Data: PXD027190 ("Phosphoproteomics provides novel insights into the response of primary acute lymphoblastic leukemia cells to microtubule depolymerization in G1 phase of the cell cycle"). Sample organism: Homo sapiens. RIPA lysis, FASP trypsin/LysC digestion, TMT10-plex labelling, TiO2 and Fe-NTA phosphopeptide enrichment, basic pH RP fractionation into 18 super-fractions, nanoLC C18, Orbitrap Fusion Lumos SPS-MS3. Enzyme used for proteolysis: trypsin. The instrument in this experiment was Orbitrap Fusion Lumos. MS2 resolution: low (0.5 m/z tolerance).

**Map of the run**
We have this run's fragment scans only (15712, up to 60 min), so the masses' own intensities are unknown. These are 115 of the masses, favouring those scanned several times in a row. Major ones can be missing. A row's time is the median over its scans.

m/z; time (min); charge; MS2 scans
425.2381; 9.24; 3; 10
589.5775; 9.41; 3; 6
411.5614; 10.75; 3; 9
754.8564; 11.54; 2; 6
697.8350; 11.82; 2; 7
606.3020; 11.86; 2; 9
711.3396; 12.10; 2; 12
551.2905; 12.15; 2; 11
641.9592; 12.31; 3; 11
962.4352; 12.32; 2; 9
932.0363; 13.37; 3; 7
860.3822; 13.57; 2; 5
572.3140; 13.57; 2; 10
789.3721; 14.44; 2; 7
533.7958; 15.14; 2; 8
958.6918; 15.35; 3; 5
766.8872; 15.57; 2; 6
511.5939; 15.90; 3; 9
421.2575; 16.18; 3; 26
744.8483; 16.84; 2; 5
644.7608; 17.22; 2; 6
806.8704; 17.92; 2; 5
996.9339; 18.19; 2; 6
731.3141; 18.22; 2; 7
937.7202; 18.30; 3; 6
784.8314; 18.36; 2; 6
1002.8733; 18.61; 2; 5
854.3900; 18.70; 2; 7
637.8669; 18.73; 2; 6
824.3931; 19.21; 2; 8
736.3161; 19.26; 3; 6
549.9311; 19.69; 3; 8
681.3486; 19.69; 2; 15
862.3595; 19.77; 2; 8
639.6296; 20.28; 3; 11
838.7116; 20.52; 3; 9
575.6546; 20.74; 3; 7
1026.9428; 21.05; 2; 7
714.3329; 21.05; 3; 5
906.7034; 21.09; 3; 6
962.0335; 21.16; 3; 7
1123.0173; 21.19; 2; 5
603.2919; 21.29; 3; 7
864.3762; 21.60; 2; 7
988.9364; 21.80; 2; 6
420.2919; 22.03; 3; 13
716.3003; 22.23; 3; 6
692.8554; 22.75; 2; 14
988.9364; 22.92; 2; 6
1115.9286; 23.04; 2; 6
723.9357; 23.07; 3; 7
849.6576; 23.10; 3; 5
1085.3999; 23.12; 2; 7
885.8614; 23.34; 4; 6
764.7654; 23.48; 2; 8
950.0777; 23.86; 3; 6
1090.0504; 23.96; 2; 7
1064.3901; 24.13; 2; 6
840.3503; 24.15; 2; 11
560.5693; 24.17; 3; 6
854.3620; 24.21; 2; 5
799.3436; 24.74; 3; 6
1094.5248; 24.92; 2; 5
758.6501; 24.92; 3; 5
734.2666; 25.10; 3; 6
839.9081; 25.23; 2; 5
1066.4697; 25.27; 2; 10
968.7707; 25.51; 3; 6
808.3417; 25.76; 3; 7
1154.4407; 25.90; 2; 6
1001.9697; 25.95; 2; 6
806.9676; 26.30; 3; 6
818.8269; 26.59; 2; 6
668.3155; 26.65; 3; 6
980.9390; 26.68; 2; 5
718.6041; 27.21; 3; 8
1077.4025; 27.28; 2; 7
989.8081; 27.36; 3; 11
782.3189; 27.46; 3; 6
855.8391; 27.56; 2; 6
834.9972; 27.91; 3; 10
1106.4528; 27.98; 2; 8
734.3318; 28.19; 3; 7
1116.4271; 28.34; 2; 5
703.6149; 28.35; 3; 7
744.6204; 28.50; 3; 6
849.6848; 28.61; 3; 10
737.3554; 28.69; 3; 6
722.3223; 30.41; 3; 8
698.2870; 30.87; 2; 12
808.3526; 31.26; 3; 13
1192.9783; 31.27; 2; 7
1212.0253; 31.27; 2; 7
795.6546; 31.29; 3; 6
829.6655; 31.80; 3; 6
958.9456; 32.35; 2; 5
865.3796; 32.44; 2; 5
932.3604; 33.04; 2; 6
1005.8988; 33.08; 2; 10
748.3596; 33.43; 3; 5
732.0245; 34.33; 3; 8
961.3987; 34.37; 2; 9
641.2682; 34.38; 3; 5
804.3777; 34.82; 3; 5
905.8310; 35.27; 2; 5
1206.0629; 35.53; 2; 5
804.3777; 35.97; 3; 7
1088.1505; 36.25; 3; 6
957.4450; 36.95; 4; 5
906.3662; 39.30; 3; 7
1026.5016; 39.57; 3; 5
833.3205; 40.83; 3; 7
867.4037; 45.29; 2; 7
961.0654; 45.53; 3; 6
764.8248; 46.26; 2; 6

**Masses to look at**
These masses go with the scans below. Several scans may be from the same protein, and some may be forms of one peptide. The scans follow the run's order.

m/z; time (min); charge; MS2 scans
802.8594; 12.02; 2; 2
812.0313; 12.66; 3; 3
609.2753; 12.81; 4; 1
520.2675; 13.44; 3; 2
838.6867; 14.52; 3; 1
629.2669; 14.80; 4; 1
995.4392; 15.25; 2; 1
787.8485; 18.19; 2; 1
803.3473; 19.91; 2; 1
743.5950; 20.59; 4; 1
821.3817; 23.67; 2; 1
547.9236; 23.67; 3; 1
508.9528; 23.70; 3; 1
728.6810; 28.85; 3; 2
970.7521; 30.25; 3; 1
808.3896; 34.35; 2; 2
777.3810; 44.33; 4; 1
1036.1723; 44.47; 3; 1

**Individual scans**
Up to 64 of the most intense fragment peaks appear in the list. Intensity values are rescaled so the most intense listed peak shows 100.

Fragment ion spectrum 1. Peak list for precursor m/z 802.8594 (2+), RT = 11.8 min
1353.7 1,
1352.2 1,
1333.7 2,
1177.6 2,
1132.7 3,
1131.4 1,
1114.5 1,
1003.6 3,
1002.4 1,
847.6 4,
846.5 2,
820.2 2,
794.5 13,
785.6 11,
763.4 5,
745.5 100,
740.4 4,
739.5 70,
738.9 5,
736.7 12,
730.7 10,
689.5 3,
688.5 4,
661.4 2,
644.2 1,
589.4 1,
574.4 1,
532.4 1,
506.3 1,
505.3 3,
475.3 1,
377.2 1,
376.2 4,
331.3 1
Top hit: [TMT6plex]-TGSGGVASSS[Phospho]ESNR
Certainty: low
Competing matches: [TMT6plex]-TGSGGVASS[Phospho]SESNR (very low); [TMT6plex]-TGSGGVAS[Phospho]SSESNR (very low)
The peaks do not settle the modification site.
Peak annotations (top candidate):
376.2 → y3
377.2 → y3 M+1
505.3 → y4
574.4 → y5-98
661.4 → y6-98
688.5 → b6

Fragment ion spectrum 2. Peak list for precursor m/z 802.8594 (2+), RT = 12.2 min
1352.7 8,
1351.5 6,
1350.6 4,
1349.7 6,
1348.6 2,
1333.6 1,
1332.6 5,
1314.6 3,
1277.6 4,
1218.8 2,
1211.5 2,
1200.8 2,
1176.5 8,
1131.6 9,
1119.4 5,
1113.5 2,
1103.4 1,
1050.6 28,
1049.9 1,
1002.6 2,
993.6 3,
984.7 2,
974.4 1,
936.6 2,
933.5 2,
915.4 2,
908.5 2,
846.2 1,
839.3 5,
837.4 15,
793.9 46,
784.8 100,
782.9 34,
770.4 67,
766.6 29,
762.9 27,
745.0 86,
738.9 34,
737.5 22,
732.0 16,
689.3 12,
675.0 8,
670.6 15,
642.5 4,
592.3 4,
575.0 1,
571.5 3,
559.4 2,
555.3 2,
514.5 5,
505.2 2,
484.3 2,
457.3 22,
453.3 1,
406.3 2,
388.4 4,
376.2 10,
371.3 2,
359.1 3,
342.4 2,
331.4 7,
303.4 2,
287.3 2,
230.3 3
Top hit: [TMT6plex]-TGS[Phospho]GGVASSSESNR
Certainty: very high
Peak annotations:
331.4 → b1
359.1 → y3-17
376.2 → y3
388.4 → b2
457.3 → b3-98
505.2 → y4
514.5 → b4-98
571.5 → b5-98
592.3 → y5
670.6 → b6-98
766.6 → y7
793.9 → prec-18^2
837.4 → y8
839.3 → b7
915.4 → b9-98
936.6 → y9
993.6 → y10
1002.6 → b10-98
1050.6 → y11
1119.4 → y12-98
1131.6 → b11-98
1176.5 → y13-98
1218.8 → b12-98
1332.6 → b13-98
1333.6 → b13-98 M+1

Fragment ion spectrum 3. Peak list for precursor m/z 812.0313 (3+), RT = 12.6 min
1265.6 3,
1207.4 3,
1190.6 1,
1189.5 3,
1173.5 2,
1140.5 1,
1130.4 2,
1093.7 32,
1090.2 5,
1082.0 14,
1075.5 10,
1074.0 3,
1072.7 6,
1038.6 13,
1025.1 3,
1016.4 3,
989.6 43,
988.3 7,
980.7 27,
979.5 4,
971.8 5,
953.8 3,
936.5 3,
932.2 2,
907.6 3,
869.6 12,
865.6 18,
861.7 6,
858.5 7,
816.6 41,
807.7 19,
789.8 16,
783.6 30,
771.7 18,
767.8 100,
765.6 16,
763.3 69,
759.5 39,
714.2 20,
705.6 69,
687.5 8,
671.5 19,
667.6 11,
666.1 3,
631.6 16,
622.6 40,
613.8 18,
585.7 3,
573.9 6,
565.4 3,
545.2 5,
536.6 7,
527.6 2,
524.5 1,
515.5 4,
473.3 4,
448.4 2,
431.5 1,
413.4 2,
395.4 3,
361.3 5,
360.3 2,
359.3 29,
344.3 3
Top hit: [TMT6plex]-NSS[Phospho]RDSGRGDSVSDSGSDALR
Certainty: low
Competing matches: [TMT6plex]-NS[Phospho]SRDSGRGDSVSDSGSDALR (very low); [TMT6plex]-NSSRDS[Phospho]GRGDSVSDSGSDALR (very low); [TMT6plex]-NSSRDSGRGDS[Phospho]VSDSGSDALR (very low)
The peaks do not settle the modification site.
Peak annotations (top candidate):
344.3 → b1
359.3 → y3
360.3 → y3 M+1
413.4 → b2-18
536.6 → b8-98^2
613.8 → b9^2
622.6 → b10-98^2
666.1 → b11-98^2
671.5 → b10^2
687.5 → y7-18
705.6 → y7
771.7 → b5-98
783.6 → y16^2
807.7 → b13^2
816.6 → b14-98^2
858.5 → b6-98
865.6 → b14^2
869.6 → b5
907.6 → y9
932.2 → b17-98^2
953.8 → y19-98^2
989.6 → b18-98^2
1025.1 → b19-98^2
1038.6 → b18^2
1074.0 → b19^2
1082.0 → b20-98^2
1093.7 → y11
1265.6 → y13

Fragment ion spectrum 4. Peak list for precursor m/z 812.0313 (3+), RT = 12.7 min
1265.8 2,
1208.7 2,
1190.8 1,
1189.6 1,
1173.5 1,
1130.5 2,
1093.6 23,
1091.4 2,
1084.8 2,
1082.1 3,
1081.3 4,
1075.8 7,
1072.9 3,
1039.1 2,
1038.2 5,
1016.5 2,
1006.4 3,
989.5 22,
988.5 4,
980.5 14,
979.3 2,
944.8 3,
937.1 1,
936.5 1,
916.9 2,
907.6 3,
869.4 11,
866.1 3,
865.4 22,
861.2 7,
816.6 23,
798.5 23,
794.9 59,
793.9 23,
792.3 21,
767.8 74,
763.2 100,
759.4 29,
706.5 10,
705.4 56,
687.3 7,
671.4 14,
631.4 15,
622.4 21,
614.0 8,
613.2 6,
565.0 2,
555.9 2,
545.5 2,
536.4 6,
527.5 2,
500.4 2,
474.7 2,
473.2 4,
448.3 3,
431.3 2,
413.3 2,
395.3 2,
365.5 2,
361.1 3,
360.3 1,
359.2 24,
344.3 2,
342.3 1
Top hit: [TMT6plex]-NSS[Phospho]RDSGRGDSVSDSGSDALR
Certainty: low
Competing matches: [TMT6plex]-NS[Phospho]SRDSGRGDSVSDSGSDALR (very low); [TMT6plex]-NSSRDS[Phospho]GRGDSVSDSGSDALR (very low)
The peaks do not settle the modification site.
Peak annotations (top candidate):
359.2 → y3
360.3 → y3 M+1
536.4 → b8-98^2
614.0 → b9^2
622.4 → b10-98^2
671.4 → b10^2
705.4 → y7
706.5 → y7 M+1
816.6 → b14-98^2
865.4 → b14^2
869.4 → b5
907.6 → y9
988.5 → y10-18
989.5 → b18-98^2 or y10-17
1006.4 → y10
1081.3 → b20-98^2
1093.6 → y11
1265.8 → y13

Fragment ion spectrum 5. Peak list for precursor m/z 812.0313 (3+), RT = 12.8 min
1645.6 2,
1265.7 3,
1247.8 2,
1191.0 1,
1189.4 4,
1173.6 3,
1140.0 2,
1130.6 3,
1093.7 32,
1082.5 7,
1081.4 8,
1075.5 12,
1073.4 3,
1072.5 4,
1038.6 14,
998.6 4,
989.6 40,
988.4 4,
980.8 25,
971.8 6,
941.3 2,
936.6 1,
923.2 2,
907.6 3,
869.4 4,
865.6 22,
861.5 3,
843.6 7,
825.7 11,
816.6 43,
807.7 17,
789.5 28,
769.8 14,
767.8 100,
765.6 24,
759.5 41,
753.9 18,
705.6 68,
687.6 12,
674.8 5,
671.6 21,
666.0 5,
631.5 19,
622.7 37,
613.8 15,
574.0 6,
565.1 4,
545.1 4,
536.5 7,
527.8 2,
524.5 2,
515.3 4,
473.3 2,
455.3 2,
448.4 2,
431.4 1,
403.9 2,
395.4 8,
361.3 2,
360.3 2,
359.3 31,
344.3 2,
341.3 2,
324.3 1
Top hit: [TMT6plex]-NSSRDS[Phospho]GRGDSVSDSGSDALR
Certainty: low
Competing matches: [TMT6plex]-NSSRDSGRGDS[Phospho]VSDSGSDALR (very low); [TMT6plex]-NSS[Phospho]RDSGRGDSVSDSGSDALR (very low); [TMT6plex]-NSSRDSGRGDSVS[Phospho]DSGSDALR (very low)
The peaks do not settle the modification site.
Peak annotations (top candidate):
344.3 → b1
359.3 → y3
360.3 → y3 M+1
395.4 → b5^2
431.4 → b2
536.5 → b8-98^2
565.1 → b9-98^2
574.0 → b15-98^3
613.8 → b9^2
622.7 → b10-98^2
666.0 → b11-98^2
671.6 → b10^2
674.8 → b4
705.6 → y7
789.5 → b5
807.7 → b13^2
816.6 → b14-98^2
865.6 → b14^2
907.6 → y9
980.8 → b17^2
989.6 → b18-98^2
1038.6 → b18^2
1075.5 → y11-18
1093.7 → y11
1130.6 → b20^2
1265.7 → y13

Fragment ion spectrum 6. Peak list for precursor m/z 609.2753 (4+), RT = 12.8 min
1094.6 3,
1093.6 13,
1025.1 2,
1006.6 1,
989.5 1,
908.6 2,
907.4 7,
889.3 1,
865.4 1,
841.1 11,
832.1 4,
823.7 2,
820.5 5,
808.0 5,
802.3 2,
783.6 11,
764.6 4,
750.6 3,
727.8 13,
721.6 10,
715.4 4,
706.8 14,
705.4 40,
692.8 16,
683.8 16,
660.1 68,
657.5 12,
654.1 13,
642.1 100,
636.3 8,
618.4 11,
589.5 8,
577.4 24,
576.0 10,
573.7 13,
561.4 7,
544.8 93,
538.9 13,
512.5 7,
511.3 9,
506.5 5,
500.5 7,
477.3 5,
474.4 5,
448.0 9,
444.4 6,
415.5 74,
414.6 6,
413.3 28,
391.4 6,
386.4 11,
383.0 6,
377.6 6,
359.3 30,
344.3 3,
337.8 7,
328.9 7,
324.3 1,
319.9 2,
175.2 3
Top hit: [TMT6plex]-NS[Phospho]SRDSGRGDSVSDSGSDALR
Certainty: moderate
Competing matches: [TMT6plex]-NSS[Phospho]RDSGRGDSVSDSGSDALR (very low); [TMT6plex]-NSSRDSGRGDS[Phospho]VSDSGSDALR (very low)
The peaks do not settle the modification site.
Peak annotations (top candidate):
175.2 → y1
328.9 → b4-98^2
344.3 → b1
359.3 → y3
386.4 → b5-98^2
413.3 → b2-98
415.5 → b10-98^3
448.0 → b10^3
474.4 → y4
511.3 → b2
544.8 → b14-98^3
561.4 → y5
573.7 → b15-98^3
577.4 → b14^3
618.4 → y6
642.1 → y19^3
660.1 → b18-98^3
683.8 → b19-98^3
692.8 → b18^3
705.4 → y7
715.4 → b12-98^2
721.6 → b20-98^3
764.6 → b12^2
783.6 → y16^2
808.0 → b13^2
820.5 → y8
832.1 → y17-18^2
841.1 → y17^2
907.4 → y9
908.6 → y9 M+1
1006.6 → y10
1025.1 → b19-98^2
1093.6 → y11
1094.6 → y11 M+1

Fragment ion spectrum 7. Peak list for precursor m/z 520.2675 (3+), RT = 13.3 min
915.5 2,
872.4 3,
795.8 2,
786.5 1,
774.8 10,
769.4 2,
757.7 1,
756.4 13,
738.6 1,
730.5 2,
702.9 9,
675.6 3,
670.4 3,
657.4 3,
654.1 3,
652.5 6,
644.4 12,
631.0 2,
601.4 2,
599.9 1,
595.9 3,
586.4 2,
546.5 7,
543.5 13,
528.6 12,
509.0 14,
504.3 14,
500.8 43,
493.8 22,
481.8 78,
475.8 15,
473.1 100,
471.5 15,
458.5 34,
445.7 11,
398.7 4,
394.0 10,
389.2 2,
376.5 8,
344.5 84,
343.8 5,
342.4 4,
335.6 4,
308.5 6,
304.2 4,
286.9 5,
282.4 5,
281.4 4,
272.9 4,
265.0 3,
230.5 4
Top hit: [TMT6plex]-RGEDVETS[Phospho]K[TMT6plex]
Certainty: very high
Peak annotations:
286.9 → b3^2
344.5 → b4^2
376.5 → y1
394.0 → b5^2
458.5 → b6^2
509.0 → b7^2
543.5 → y2
546.5 → y3-98
644.4 → y3
675.6 → y4-98
786.5 → b5
872.4 → y5

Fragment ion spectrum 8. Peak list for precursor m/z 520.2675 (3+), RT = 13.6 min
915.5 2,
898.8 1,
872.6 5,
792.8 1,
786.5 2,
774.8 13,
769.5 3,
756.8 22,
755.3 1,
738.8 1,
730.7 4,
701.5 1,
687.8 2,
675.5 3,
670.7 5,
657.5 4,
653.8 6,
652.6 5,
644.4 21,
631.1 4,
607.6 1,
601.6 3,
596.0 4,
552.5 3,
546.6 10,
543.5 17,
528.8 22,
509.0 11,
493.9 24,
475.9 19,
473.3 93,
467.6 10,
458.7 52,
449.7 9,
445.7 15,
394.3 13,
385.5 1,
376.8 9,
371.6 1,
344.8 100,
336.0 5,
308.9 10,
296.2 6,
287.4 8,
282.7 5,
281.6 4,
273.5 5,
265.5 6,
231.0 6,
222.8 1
Same precursor as scan 7 and at about the same time. The peaks in common include that scan's b5, b6^2, b7^2, y3 and y5.
Top hit: [TMT6plex]-RGEDVETS[Phospho]K[TMT6plex]
Certainty: very high
Peak annotations:
458.7 → b6^2
509.0 → b7^2
543.5 → y2 or b8-98^2
546.6 → y3-98
644.4 → y3
675.5 → y4-98
786.5 → b5
872.6 → y5
915.5 → b6

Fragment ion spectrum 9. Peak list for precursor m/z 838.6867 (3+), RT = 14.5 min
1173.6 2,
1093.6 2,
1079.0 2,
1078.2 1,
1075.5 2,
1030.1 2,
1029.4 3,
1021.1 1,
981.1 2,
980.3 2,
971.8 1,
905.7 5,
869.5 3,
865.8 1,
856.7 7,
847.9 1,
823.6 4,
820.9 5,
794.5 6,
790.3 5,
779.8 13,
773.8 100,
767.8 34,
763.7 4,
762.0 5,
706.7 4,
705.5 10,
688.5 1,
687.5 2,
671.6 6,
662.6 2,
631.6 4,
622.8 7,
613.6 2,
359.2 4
Top hit: [TMT6plex]-NS[Phospho]SRDSGRGDSVS[Phospho]DSGSDALR
Certainty: very low
Competing matches: [TMT6plex]-NSS[Phospho]RDSGRGDSVS[Phospho]DSGSDALR (very low); [TMT6plex]-NS[Phospho]SRDSGRGDS[Phospho]VSDSGSDALR (very low); [TMT6plex]-NSS[Phospho]RDSGRGDS[Phospho]VSDSGSDALR (very low)
The peaks do not settle the modification site.
Peak annotations (top candidate):
359.2 → y3
622.8 → b10-98^2
671.6 → b10^2
705.5 → y7
779.8 → y15^2
823.6 → y16^2
856.7 → b14-98^2
869.5 → b5
905.7 → b14^2
1029.4 → b18-98^2
1075.5 → y11-98
1173.6 → y11

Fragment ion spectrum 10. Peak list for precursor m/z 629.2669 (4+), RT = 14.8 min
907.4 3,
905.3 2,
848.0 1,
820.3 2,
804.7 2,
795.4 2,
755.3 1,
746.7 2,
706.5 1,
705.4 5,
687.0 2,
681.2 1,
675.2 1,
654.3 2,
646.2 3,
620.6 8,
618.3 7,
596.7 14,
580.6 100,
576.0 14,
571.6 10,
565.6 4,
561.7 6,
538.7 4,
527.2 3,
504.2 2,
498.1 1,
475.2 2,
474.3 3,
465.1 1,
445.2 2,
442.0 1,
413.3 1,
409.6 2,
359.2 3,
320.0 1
Top hit: [TMT6plex]-NS[Phospho]S[Phospho]RDSGRGDSVSDSGSDALR
Certainty: low
Competing matches: [TMT6plex]-NS[Phospho]SRDS[Phospho]GRGDSVSDSGSDALR (very low); [TMT6plex]-NSS[Phospho]RDS[Phospho]GRGDSVSDSGSDALR (very low); [TMT6plex]-NS[Phospho]SRDSGRGDS[Phospho]VSDSGSDALR (very low)
The peaks do not settle the modification site.
Peak annotations (top candidate):
359.2 → y3
474.3 → y4
571.6 → b14-98^3
576.0 → b8-98^2
596.7 → y12-17^2
618.3 → y6
705.4 → y7
706.5 → y7 M+1
804.7 → b12^2
907.4 → y9

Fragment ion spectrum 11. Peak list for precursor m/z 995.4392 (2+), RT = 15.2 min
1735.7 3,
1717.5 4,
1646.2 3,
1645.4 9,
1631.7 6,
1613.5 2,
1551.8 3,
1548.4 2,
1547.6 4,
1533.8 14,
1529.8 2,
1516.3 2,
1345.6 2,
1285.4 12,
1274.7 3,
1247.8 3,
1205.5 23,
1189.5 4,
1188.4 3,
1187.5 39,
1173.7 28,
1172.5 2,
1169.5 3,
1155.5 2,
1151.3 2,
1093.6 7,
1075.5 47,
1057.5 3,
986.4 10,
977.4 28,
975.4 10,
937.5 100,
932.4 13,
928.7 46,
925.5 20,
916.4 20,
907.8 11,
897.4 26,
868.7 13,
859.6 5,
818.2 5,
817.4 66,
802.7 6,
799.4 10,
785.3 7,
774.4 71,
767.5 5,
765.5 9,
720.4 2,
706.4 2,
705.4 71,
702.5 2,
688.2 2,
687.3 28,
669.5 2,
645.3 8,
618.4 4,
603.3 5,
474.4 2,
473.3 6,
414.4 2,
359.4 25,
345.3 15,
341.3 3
Top hit: [TMT6plex]-DSGRGDSVSDS[Phospho]GSDALR
Certainty: low
Competing matches: [TMT6plex]-DSGRGDSVS[Phospho]DSGSDALR (very low); [TMT6plex]-DSGRGDS[Phospho]VSDSGSDALR (very low); [TMT6plex]-DSGRGDSVSDSGS[Phospho]DALR (very low)
The peaks do not settle the modification site.
Peak annotations (top candidate):
341.3 → y3-18
345.3 → b1
359.4 → y3
414.4 → b2-18
618.4 → y6
645.3 → b4
687.3 → y7-98
688.2 → y7-98 M+1
774.4 → y16-98^2
785.3 → y7
799.4 → b6-18
817.4 → b6
818.2 → b6 M+1
859.6 → b16-98^2
1075.5 → y11-98
1155.5 → y11-18
1173.7 → y11
1187.5 → b10-18
1205.5 → b10
1247.8 → y13-98
1274.7 → b11-98
1345.6 → y13
1533.8 → b14-98
1613.5 → b14-18
1631.7 → b14

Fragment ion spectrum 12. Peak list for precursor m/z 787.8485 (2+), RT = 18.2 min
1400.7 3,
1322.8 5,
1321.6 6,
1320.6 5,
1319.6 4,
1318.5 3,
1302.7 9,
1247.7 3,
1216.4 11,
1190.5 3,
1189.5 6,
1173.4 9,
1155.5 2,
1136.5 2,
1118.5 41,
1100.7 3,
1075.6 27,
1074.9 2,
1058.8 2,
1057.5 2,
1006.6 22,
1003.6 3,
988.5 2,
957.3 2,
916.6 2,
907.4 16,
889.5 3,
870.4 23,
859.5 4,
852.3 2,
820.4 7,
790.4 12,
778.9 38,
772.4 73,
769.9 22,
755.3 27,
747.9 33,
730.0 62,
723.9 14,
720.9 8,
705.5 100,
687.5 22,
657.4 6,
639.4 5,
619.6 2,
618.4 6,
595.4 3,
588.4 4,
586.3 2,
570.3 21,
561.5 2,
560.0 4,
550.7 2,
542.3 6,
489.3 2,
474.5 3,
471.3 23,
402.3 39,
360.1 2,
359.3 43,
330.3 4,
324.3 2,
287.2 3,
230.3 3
Top hit: [TMT6plex]-GDS[Phospho]VSDSGSDALR
Certainty: moderate
Competing matches: [TMT6plex]-GDSVS[Phospho]DSGSDALR (very low)
The peaks do not settle the modification site.
Peak annotations (top candidate):
287.2 → b1
359.3 → y3
360.1 → y3 M+1
402.3 → b2
471.3 → b3-98
570.3 → b4-98
618.4 → y6
657.4 → b5-98
687.5 → y7-18
705.5 → y7
755.3 → b5
772.4 → b6-98
778.9 → prec-18^2
820.4 → y8
852.3 → b6-18
859.5 → b7-98
870.4 → b6
889.5 → y9-18
907.4 → y9
916.6 → b8-98
957.3 → b7
988.5 → y10-18
1003.6 → b9-98
1006.6 → y10
1075.6 → y11-98
1118.5 → b10-98
1155.5 → y11-18
1173.4 → y11
1189.5 → b11-98
1216.4 → b10
1302.7 → b12-98
1400.7 → b12

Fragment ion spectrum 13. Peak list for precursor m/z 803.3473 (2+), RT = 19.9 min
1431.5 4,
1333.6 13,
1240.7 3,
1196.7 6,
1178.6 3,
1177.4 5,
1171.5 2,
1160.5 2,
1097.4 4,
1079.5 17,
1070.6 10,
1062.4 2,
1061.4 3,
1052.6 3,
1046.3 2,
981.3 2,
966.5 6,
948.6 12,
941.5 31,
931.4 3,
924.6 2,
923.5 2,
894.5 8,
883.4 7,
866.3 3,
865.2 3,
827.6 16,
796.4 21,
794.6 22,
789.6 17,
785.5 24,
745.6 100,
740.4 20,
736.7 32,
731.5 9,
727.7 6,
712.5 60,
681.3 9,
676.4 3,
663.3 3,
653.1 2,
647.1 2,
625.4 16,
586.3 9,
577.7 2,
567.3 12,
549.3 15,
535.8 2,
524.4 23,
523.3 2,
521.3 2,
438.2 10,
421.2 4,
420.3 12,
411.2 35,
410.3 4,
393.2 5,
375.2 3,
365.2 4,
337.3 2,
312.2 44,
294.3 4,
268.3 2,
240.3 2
Top hit: [TMT6plex]-GAAAT[Phospho]TTT[Phospho]TEHR
Certainty: moderate
Competing matches: [TMT6plex]-GAAAT[Phospho]TTTT[Phospho]EHR (very low)
The peaks do not settle the modification site.
Peak annotations (top candidate):
312.2 → y2
411.2 → b3-18
524.4 → y4-18
625.4 → y5-98
663.3 → b5-18
681.3 → b5
785.5 → b7-98
794.6 → prec-18^2
827.6 → y7-98
883.4 → b7
966.5 → b8-98
1079.5 → y9-98
1160.5 → y9-17
1177.4 → y9
1178.6 → y9 M+1
1196.7 → b10-98
1333.6 → b11-98
1431.5 → b11

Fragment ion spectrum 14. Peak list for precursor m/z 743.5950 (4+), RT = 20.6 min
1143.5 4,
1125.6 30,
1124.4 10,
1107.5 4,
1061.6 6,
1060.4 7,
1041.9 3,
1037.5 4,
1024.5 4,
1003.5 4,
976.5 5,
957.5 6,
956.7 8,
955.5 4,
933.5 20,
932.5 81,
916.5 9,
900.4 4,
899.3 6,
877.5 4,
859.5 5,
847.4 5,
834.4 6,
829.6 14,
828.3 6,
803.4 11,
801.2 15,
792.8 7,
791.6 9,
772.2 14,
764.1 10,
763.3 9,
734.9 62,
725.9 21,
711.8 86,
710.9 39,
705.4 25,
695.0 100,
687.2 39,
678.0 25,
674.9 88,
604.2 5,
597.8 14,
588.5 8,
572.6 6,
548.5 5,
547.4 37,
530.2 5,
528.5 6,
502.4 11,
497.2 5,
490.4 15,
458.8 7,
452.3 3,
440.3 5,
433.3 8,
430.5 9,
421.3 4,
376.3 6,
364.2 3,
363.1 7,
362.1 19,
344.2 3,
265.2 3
Top hit: [TMT6plex]-TSS[Phospho]FAEPGGGGGGGGGGPGGSASGPGGTGGGK[TMT6plex]
Certainty: low
Competing matches: [TMT6plex]-TS[Phospho]SFAEPGGGGGGGGGGPGGSASGPGGTGGGK[TMT6plex] (low); [TMT6plex]-T[Phospho]SSFAEPGGGGGGGGGGPGGSASGPGGTGGGK[TMT6plex] (very low)
The peaks do not settle the modification site.
Peak annotations (top candidate):
376.3 → y1
430.5 → y8^2
433.3 → y2
458.8 → y9^2
490.4 → y3
502.4 → y10^2
547.4 → y4
548.5 → y4 M+1
687.2 → y15^2
705.4 → y6 or b5-98
772.2 → b16^2 or y18^2
791.6 → b17-18^2
801.2 → y19^2
803.4 → b5
829.6 → y20^2
834.4 → b6-98
859.5 → y8
916.5 → y9
932.5 → b6
933.5 → b6 M+1
1003.5 → y10
1143.5 → b9

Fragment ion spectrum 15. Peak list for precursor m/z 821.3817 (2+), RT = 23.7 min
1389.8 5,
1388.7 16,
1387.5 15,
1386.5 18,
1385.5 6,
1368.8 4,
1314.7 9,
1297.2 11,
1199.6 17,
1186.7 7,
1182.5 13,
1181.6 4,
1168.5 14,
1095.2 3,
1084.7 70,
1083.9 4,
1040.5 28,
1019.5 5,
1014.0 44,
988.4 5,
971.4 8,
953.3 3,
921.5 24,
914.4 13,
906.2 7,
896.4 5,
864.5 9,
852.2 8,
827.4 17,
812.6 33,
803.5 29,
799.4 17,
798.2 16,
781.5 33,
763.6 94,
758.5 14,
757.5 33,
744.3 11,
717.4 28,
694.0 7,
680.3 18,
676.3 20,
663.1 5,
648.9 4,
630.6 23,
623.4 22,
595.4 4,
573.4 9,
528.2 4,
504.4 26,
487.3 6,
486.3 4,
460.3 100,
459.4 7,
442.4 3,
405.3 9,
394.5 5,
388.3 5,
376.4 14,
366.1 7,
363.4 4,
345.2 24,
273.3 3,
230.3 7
Top hit: [TMT6plex]-DDYGFSGS[Phospho]QK[TMT6plex]
Certainty: very high
Peak annotations:
345.2 → b1
376.4 → y1
460.3 → b2
486.3 → y2-18
487.3 → y2-17
504.4 → y2
573.4 → y3-98
595.4 → a3
623.4 → b3
680.3 → b4
717.4 → y5-98
799.4 → a5
812.6 → prec-18^2
827.4 → b5
864.5 → y6-98
896.4 → b6-18
914.4 → b6
921.5 → y7-98
953.3 → b7-18
971.4 → b7
1019.5 → y7
1040.5 → b8-98
1084.7 → y8-98
1168.5 → b9-98
1182.5 → y8
1199.6 → y9-98

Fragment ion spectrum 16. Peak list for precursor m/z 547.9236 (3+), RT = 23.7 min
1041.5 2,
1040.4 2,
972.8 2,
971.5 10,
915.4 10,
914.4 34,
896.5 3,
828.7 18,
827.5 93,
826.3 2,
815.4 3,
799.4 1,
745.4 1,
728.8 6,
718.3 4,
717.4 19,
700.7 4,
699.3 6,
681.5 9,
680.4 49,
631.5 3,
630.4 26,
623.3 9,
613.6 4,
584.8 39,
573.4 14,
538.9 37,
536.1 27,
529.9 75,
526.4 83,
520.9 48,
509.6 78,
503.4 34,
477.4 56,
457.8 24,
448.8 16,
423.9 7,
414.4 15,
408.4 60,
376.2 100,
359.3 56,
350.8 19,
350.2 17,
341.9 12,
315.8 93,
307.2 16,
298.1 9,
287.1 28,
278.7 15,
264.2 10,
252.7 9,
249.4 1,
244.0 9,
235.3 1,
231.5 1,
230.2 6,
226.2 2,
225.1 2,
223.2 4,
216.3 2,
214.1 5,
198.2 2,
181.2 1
Same neutral mass as scan 15, at another charge and at about the same time. Shared peaks include that scan's b3, b4, b5, b6, b7 and y1.
Top hit: [TMT6plex]-DDYGFSGS[Phospho]QK[TMT6plex]
Certainty: very high
Peak annotations:
252.7 → y2^2
315.8 → y4-98^2
359.3 → y5-98^2 or y1-17
376.2 → y1
408.4 → y5^2
414.4 → b5^2
448.8 → b6-18^2
457.8 → b6^2
477.4 → b7-18^2
520.9 → b8-98^2
573.4 → y3-98
584.8 → b9-98^2
623.3 → b3
630.4 → y4-98
631.5 → y4-98 M+1
680.4 → b4
681.5 → b4 M+1
717.4 → y5-98
718.3 → y5-98 M+1
815.4 → y5
827.5 → b5
896.5 → b6-18
914.4 → b6
915.4 → b6 M+1
971.5 → b7
1040.4 → b8-98
1041.5 → b8-98 M+1

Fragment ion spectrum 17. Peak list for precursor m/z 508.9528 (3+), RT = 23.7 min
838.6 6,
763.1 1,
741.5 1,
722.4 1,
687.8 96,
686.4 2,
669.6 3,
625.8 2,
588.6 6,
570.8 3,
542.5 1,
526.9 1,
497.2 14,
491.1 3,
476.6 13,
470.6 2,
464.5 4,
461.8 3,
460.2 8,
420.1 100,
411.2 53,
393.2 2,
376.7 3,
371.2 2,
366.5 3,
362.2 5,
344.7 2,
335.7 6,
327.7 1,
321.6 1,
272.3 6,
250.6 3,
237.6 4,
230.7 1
Top hit: [TMT6plex]-SGLTVPTS[Phospho]PK[TMT6plex]
Certainty: high
Competing matches: [TMT6plex]-SGLTVPT[Phospho]SPK[TMT6plex] (very low)
The peaks do not settle the modification site.
Peak annotations (top candidate):
237.6 → y2^2
371.2 → y5-98^2
376.7 → y1
420.1 → y5^2
476.6 → prec-98^3
588.6 → b4
687.8 → b5
838.6 → y5

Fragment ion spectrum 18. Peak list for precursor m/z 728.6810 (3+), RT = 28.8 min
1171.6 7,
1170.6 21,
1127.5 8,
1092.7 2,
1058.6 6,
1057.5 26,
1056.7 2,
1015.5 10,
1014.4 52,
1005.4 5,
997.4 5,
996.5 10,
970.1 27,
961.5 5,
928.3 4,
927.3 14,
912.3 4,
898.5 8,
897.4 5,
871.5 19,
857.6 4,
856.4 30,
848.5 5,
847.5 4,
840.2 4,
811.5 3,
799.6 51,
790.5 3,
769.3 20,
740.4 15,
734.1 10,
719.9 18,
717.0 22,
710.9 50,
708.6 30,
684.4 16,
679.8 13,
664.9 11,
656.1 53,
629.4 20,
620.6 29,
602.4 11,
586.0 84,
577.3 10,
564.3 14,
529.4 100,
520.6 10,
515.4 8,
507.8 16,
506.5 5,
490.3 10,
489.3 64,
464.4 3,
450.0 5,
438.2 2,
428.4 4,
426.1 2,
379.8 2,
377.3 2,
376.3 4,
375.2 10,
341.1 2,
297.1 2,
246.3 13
Top hit: [TMT6plex]-NEINGNWISASS[Phospho]INEAR
Certainty: high
Competing matches: [TMT6plex]-NEINGNWISAS[Phospho]SINEAR (very low)
The peaks do not settle the modification site.
Peak annotations (top candidate):
375.2 → y3
464.4 → y8^2
489.3 → y4
490.3 → y4 M+1
507.8 → y9^2
515.4 → y10-98^2
529.4 → b7^2
564.3 → y10^2
586.0 → b8^2
602.4 → y5
629.4 → b9^2
656.1 → b10-18^2
664.9 → b10^2
708.6 → b11^2
734.1 → y13-18^2
740.4 → b5-17
769.3 → y6
799.6 → b13-98^2 or y14^2
847.5 → y15-18^2
848.5 → b13^2
871.5 → b6
927.3 → y8
928.3 → y8 M+1
970.1 → b15^2
996.5 → b16-18^2 or y9-18
1005.4 → b16^2
1014.4 → y9
1015.5 → y9 M+1
1057.5 → b7
1058.6 → b7 M+1
1127.5 → y10
1170.6 → b8
1171.6 → b8 M+1

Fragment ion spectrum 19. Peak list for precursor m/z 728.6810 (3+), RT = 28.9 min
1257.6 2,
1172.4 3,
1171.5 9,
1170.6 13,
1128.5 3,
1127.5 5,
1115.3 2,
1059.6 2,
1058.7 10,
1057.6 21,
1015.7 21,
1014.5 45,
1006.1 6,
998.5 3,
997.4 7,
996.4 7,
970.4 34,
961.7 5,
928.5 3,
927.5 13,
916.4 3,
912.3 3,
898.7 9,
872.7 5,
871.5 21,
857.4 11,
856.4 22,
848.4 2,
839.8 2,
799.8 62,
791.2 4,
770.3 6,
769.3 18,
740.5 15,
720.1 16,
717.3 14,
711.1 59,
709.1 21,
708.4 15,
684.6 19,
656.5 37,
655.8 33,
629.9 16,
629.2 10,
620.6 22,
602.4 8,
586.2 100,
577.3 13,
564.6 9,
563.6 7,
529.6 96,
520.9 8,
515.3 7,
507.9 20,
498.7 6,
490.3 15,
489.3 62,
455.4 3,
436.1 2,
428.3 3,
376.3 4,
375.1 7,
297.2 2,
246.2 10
Same precursor as scan 18 and at about the same time. Recurring here: scan 18's y4, y5, y6, y8, y9, y9^2, y10 and y10^2.
Top hit: [TMT6plex]-NEINGNWISASS[Phospho]INEAR
Certainty: high
Competing matches: [TMT6plex]-NEINGNWISAS[Phospho]SINEAR (very low)
The peaks do not settle the modification site.
Peak annotations (top candidate):
246.2 → y2
375.1 → y3
489.3 → y4
490.3 → y4 M+1
507.9 → y9^2
515.3 → y10-98^2
529.6 → b7^2
564.6 → y10^2
586.2 → b8^2
602.4 → y5
620.6 → b9-18^2
629.2 → b9^2
655.8 → b10-18^2
708.4 → b11^2
740.5 → b5-17
769.3 → y6
770.3 → y6 M+1
799.8 → y14^2
856.4 → y7
857.4 → y7 M+1
871.5 → b6
872.7 → b6 M+1
916.4 → y9-98
927.5 → y8
928.5 → y8 M+1
970.4 → b15^2
1014.5 → y9
1057.6 → b7
1058.7 → b7 M+1
1127.5 → y10
1128.5 → y10 M+1
1170.6 → b8
1171.5 → b8 M+1
1257.6 → b9

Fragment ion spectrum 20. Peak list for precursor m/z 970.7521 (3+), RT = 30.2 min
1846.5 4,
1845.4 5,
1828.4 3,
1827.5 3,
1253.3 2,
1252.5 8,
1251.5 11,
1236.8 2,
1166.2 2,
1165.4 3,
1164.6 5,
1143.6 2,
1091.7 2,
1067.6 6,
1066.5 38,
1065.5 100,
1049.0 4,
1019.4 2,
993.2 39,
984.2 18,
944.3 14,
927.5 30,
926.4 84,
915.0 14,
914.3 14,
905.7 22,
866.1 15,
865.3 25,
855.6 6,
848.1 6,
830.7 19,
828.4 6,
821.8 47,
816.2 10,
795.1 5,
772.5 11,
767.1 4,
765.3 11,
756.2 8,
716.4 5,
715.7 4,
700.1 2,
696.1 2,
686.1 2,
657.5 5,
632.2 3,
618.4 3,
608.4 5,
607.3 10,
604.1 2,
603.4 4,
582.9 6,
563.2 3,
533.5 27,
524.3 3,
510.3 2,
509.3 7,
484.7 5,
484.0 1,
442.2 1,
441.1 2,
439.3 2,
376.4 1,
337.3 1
Top hit: [TMT6plex]-SM[Oxidation]VS[Phospho]PVPS[Phospho]PTGTISVPNSC[Carbamidomethyl]PAS[Phospho]PR
Certainty: low
Competing matches: [TMT6plex]-SM[Oxidation]VS[Phospho]PVPSPT[Phospho]GTISVPNSC[Carbamidomethyl]PAS[Phospho]PR (very low); [TMT6plex]-SM[Oxidation]VS[Phospho]PVPSPTGT[Phospho]ISVPNSC[Carbamidomethyl]PAS[Phospho]PR (very low)
The peaks do not settle the modification site.
Peak annotations (top candidate):
439.3 → y3
509.3 → y5-98
563.2 → b3
582.9 → y10^2
607.3 → y5
608.4 → y5 M+1
632.2 → b4-98
756.2 → y7-98
765.3 → b12-18^2 or b12-17^2
821.8 → b13-18^2
828.4 → b6-98
830.7 → b13^2
865.3 → b14-18^2 or b14-17^2
914.3 → b15-18^2
926.4 → b6
927.5 → b6 M+1
944.3 → y17^2 or y18-98^2
984.2 → y18-18^2
993.2 → y18^2
1065.5 → y9
1066.5 → y9 M+1
1143.6 → b19-18^2
1164.6 → y10
1236.8 → b21^2
1251.5 → y11
1252.5 → y11 M+1

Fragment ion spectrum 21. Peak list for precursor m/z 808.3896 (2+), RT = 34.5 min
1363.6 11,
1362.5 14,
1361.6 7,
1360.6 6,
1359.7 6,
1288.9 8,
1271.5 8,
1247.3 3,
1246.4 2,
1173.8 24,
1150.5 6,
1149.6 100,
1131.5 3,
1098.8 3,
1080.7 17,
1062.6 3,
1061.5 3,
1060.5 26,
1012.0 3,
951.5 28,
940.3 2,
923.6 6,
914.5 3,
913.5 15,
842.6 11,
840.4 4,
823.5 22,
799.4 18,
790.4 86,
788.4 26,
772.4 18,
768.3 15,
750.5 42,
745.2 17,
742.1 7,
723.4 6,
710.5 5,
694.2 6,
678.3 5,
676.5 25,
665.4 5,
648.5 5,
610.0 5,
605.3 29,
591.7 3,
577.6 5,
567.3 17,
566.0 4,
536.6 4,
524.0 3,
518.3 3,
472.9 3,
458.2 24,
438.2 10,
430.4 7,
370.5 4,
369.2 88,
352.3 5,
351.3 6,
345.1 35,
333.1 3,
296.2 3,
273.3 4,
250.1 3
Top hit: [TMT6plex]-DLFAFQES[Phospho]PPR
Certainty: very high
Peak annotations:
333.1 → y5^2
345.1 → b1
351.3 → y3-18
369.2 → y3
430.4 → a2
438.2 → y4-98
458.2 → b2
518.3 → y4-18
567.3 → y5-98
605.3 → b3
648.5 → a4
665.4 → y5
676.5 → b4
799.4 → prec-18^2
823.5 → b5
842.6 → y7-98
913.5 → y8-98
914.5 → y8-98 M+1
940.3 → y7
951.5 → b6
1060.5 → y9-98
1061.5 → y9-98 M+1
1080.7 → b7
1149.6 → b8-98
1150.5 → b8-98 M+1
1173.8 → y10-98
1246.4 → b9-98
1271.5 → y10

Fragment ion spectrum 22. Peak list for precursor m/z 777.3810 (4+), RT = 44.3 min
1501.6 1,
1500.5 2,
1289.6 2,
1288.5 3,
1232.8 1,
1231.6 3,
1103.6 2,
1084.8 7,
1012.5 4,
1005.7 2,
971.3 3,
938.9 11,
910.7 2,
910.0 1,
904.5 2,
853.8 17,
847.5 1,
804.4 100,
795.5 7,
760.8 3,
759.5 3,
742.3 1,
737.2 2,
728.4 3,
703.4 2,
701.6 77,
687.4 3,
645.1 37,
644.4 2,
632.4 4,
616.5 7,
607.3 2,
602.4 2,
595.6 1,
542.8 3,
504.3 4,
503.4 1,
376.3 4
Top hit: [TMT6plex]-SES[Phospho]NEDLFGLVPFDEITGSQQQK[TMT6plex]
Certainty: low
Competing matches: [TMT6plex]-S[Phospho]ESNEDLFGLVPFDEITGSQQQK[TMT6plex] (low)
The peaks do not settle the modification site.
Peak annotations (top candidate):
376.3 → y1
504.3 → y2
542.8 → b7^2
616.5 → b8^2
632.4 → y3
645.1 → b9^2
701.6 → b10^2 or b11-98^2
804.4 → y12^2
853.8 → y13^2
938.9 → y15^2
971.3 → b6
1012.5 → y16^2
1231.6 → b8
1232.8 → b8 M+1
1288.5 → b9
1289.6 → b9 M+1

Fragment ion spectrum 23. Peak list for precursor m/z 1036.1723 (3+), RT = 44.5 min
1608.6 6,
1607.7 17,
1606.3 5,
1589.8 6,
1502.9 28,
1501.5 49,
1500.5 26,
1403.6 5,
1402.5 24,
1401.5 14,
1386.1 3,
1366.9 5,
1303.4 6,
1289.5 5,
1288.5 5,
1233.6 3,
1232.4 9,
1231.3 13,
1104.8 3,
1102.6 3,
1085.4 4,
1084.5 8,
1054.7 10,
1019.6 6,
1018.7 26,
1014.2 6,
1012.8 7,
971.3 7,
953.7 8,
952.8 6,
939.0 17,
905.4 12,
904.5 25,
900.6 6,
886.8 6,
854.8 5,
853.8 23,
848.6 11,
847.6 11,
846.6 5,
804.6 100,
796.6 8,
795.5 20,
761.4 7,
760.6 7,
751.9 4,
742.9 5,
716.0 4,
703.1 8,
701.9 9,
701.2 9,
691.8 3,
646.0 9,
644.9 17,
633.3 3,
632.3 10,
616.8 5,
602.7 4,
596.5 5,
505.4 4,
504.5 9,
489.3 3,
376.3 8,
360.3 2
Top hit: [TMT6plex]-SES[Phospho]NEDLFGLVPFDEITGSQQQK[TMT6plex]
Certainty: low
Competing matches: [TMT6plex]-S[Phospho]ESNEDLFGLVPFDEITGSQQQK[TMT6plex] (low)
The peaks do not settle the modification site.
Peak annotations (top candidate):
376.3 → y1
504.5 → y2
505.4 → y2 M+1
632.3 → y3
633.3 → y3 M+1
644.9 → b9^2
701.9 → b11-98^2
760.6 → y4
847.6 → y5
853.8 → y13^2
904.5 → y6
905.4 → y6 M+1
971.3 → b6
1084.5 → b7
1085.4 → b7 M+1
1231.3 → b8
1232.4 → b8 M+1
1288.5 → b9
1401.5 → b10
1402.5 → b11-98
1403.6 → b11-98 M+1
1500.5 → b11
1589.8 → y12-17

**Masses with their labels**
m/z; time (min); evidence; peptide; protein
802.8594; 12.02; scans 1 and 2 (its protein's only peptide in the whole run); [TMT6plex]-TGS[Phospho]GGVASSSESNR; SF3A2 (rests on one peptide)
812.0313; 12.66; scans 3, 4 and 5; [TMT6plex]-NSS[Phospho]RDSGRGDSVSDSGSDALR (site uncertain); PDCD4
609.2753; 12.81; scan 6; [TMT6plex]-NS[Phospho]SRDSGRGDSVSDSGSDALR (site uncertain); PDCD4
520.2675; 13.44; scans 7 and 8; [TMT6plex]-RGEDVETS[Phospho]K[TMT6plex]; EDF1
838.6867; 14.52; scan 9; [TMT6plex]-NS[Phospho]SRDSGRGDSVS[Phospho]DSGSDALR (only a guess); PDCD4, if the peptide is right
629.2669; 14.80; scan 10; [TMT6plex]-NS[Phospho]S[Phospho]RDSGRGDSVSDSGSDALR (site uncertain); PDCD4
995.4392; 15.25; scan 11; [TMT6plex]-DSGRGDSVSDS[Phospho]GSDALR (site uncertain); PDCD4
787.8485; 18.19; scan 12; [TMT6plex]-GDS[Phospho]VSDSGSDALR (site uncertain); PDCD4
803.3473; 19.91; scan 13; [TMT6plex]-GAAAT[Phospho]TTT[Phospho]TEHR (site uncertain); WNK1
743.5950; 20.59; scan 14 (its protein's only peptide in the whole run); [TMT6plex]-TSS[Phospho]FAEPGGGGGGGGGGPGGSASGPGGTGGGK[TMT6plex] (site uncertain); GSK3A (rests on one peptide)
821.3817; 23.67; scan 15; [TMT6plex]-DDYGFSGS[Phospho]QK[TMT6plex]; WNK1
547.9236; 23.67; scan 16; [TMT6plex]-DDYGFSGS[Phospho]QK[TMT6plex]; WNK1
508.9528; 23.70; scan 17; [TMT6plex]-SGLTVPTS[Phospho]PK[TMT6plex] (site uncertain); PDCD4
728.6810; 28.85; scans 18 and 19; [TMT6plex]-NEINGNWISASS[Phospho]INEAR (site uncertain); PDCD4
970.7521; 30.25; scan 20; [TMT6plex]-SM[Oxidation]VS[Phospho]PVPS[Phospho]PTGTISVPNSC[Carbamidomethyl]PAS[Phospho]PR (site uncertain); FOXK1
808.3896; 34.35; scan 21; [TMT6plex]-DLFAFQES[Phospho]PPR; NEK4
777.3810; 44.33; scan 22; [TMT6plex]-SES[Phospho]NEDLFGLVPFDEITGSQQQK[TMT6plex] (site uncertain); BMP2K
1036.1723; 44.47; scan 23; [TMT6plex]-SES[Phospho]NEDLFGLVPFDEITGSQQQK[TMT6plex] (site uncertain); BMP2K

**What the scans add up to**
- Scans 3, 4, 5, 6, 10, 11, 12, 17, 18 and 19: 5 peptides of Programmed cell death protein 4 (PDCD4, Q53EL6). These scans cover residues 38-54 and 66-96 of its 469 residues. Scan 9 may belong here too.
- Scans 13, 15 and 16: 2 peptides of Serine/threonine-protein kinase WNK1 (WNK1, Q9H4A3). These scans cover residues 67-78 and 1213-1222 of its 2382 residues.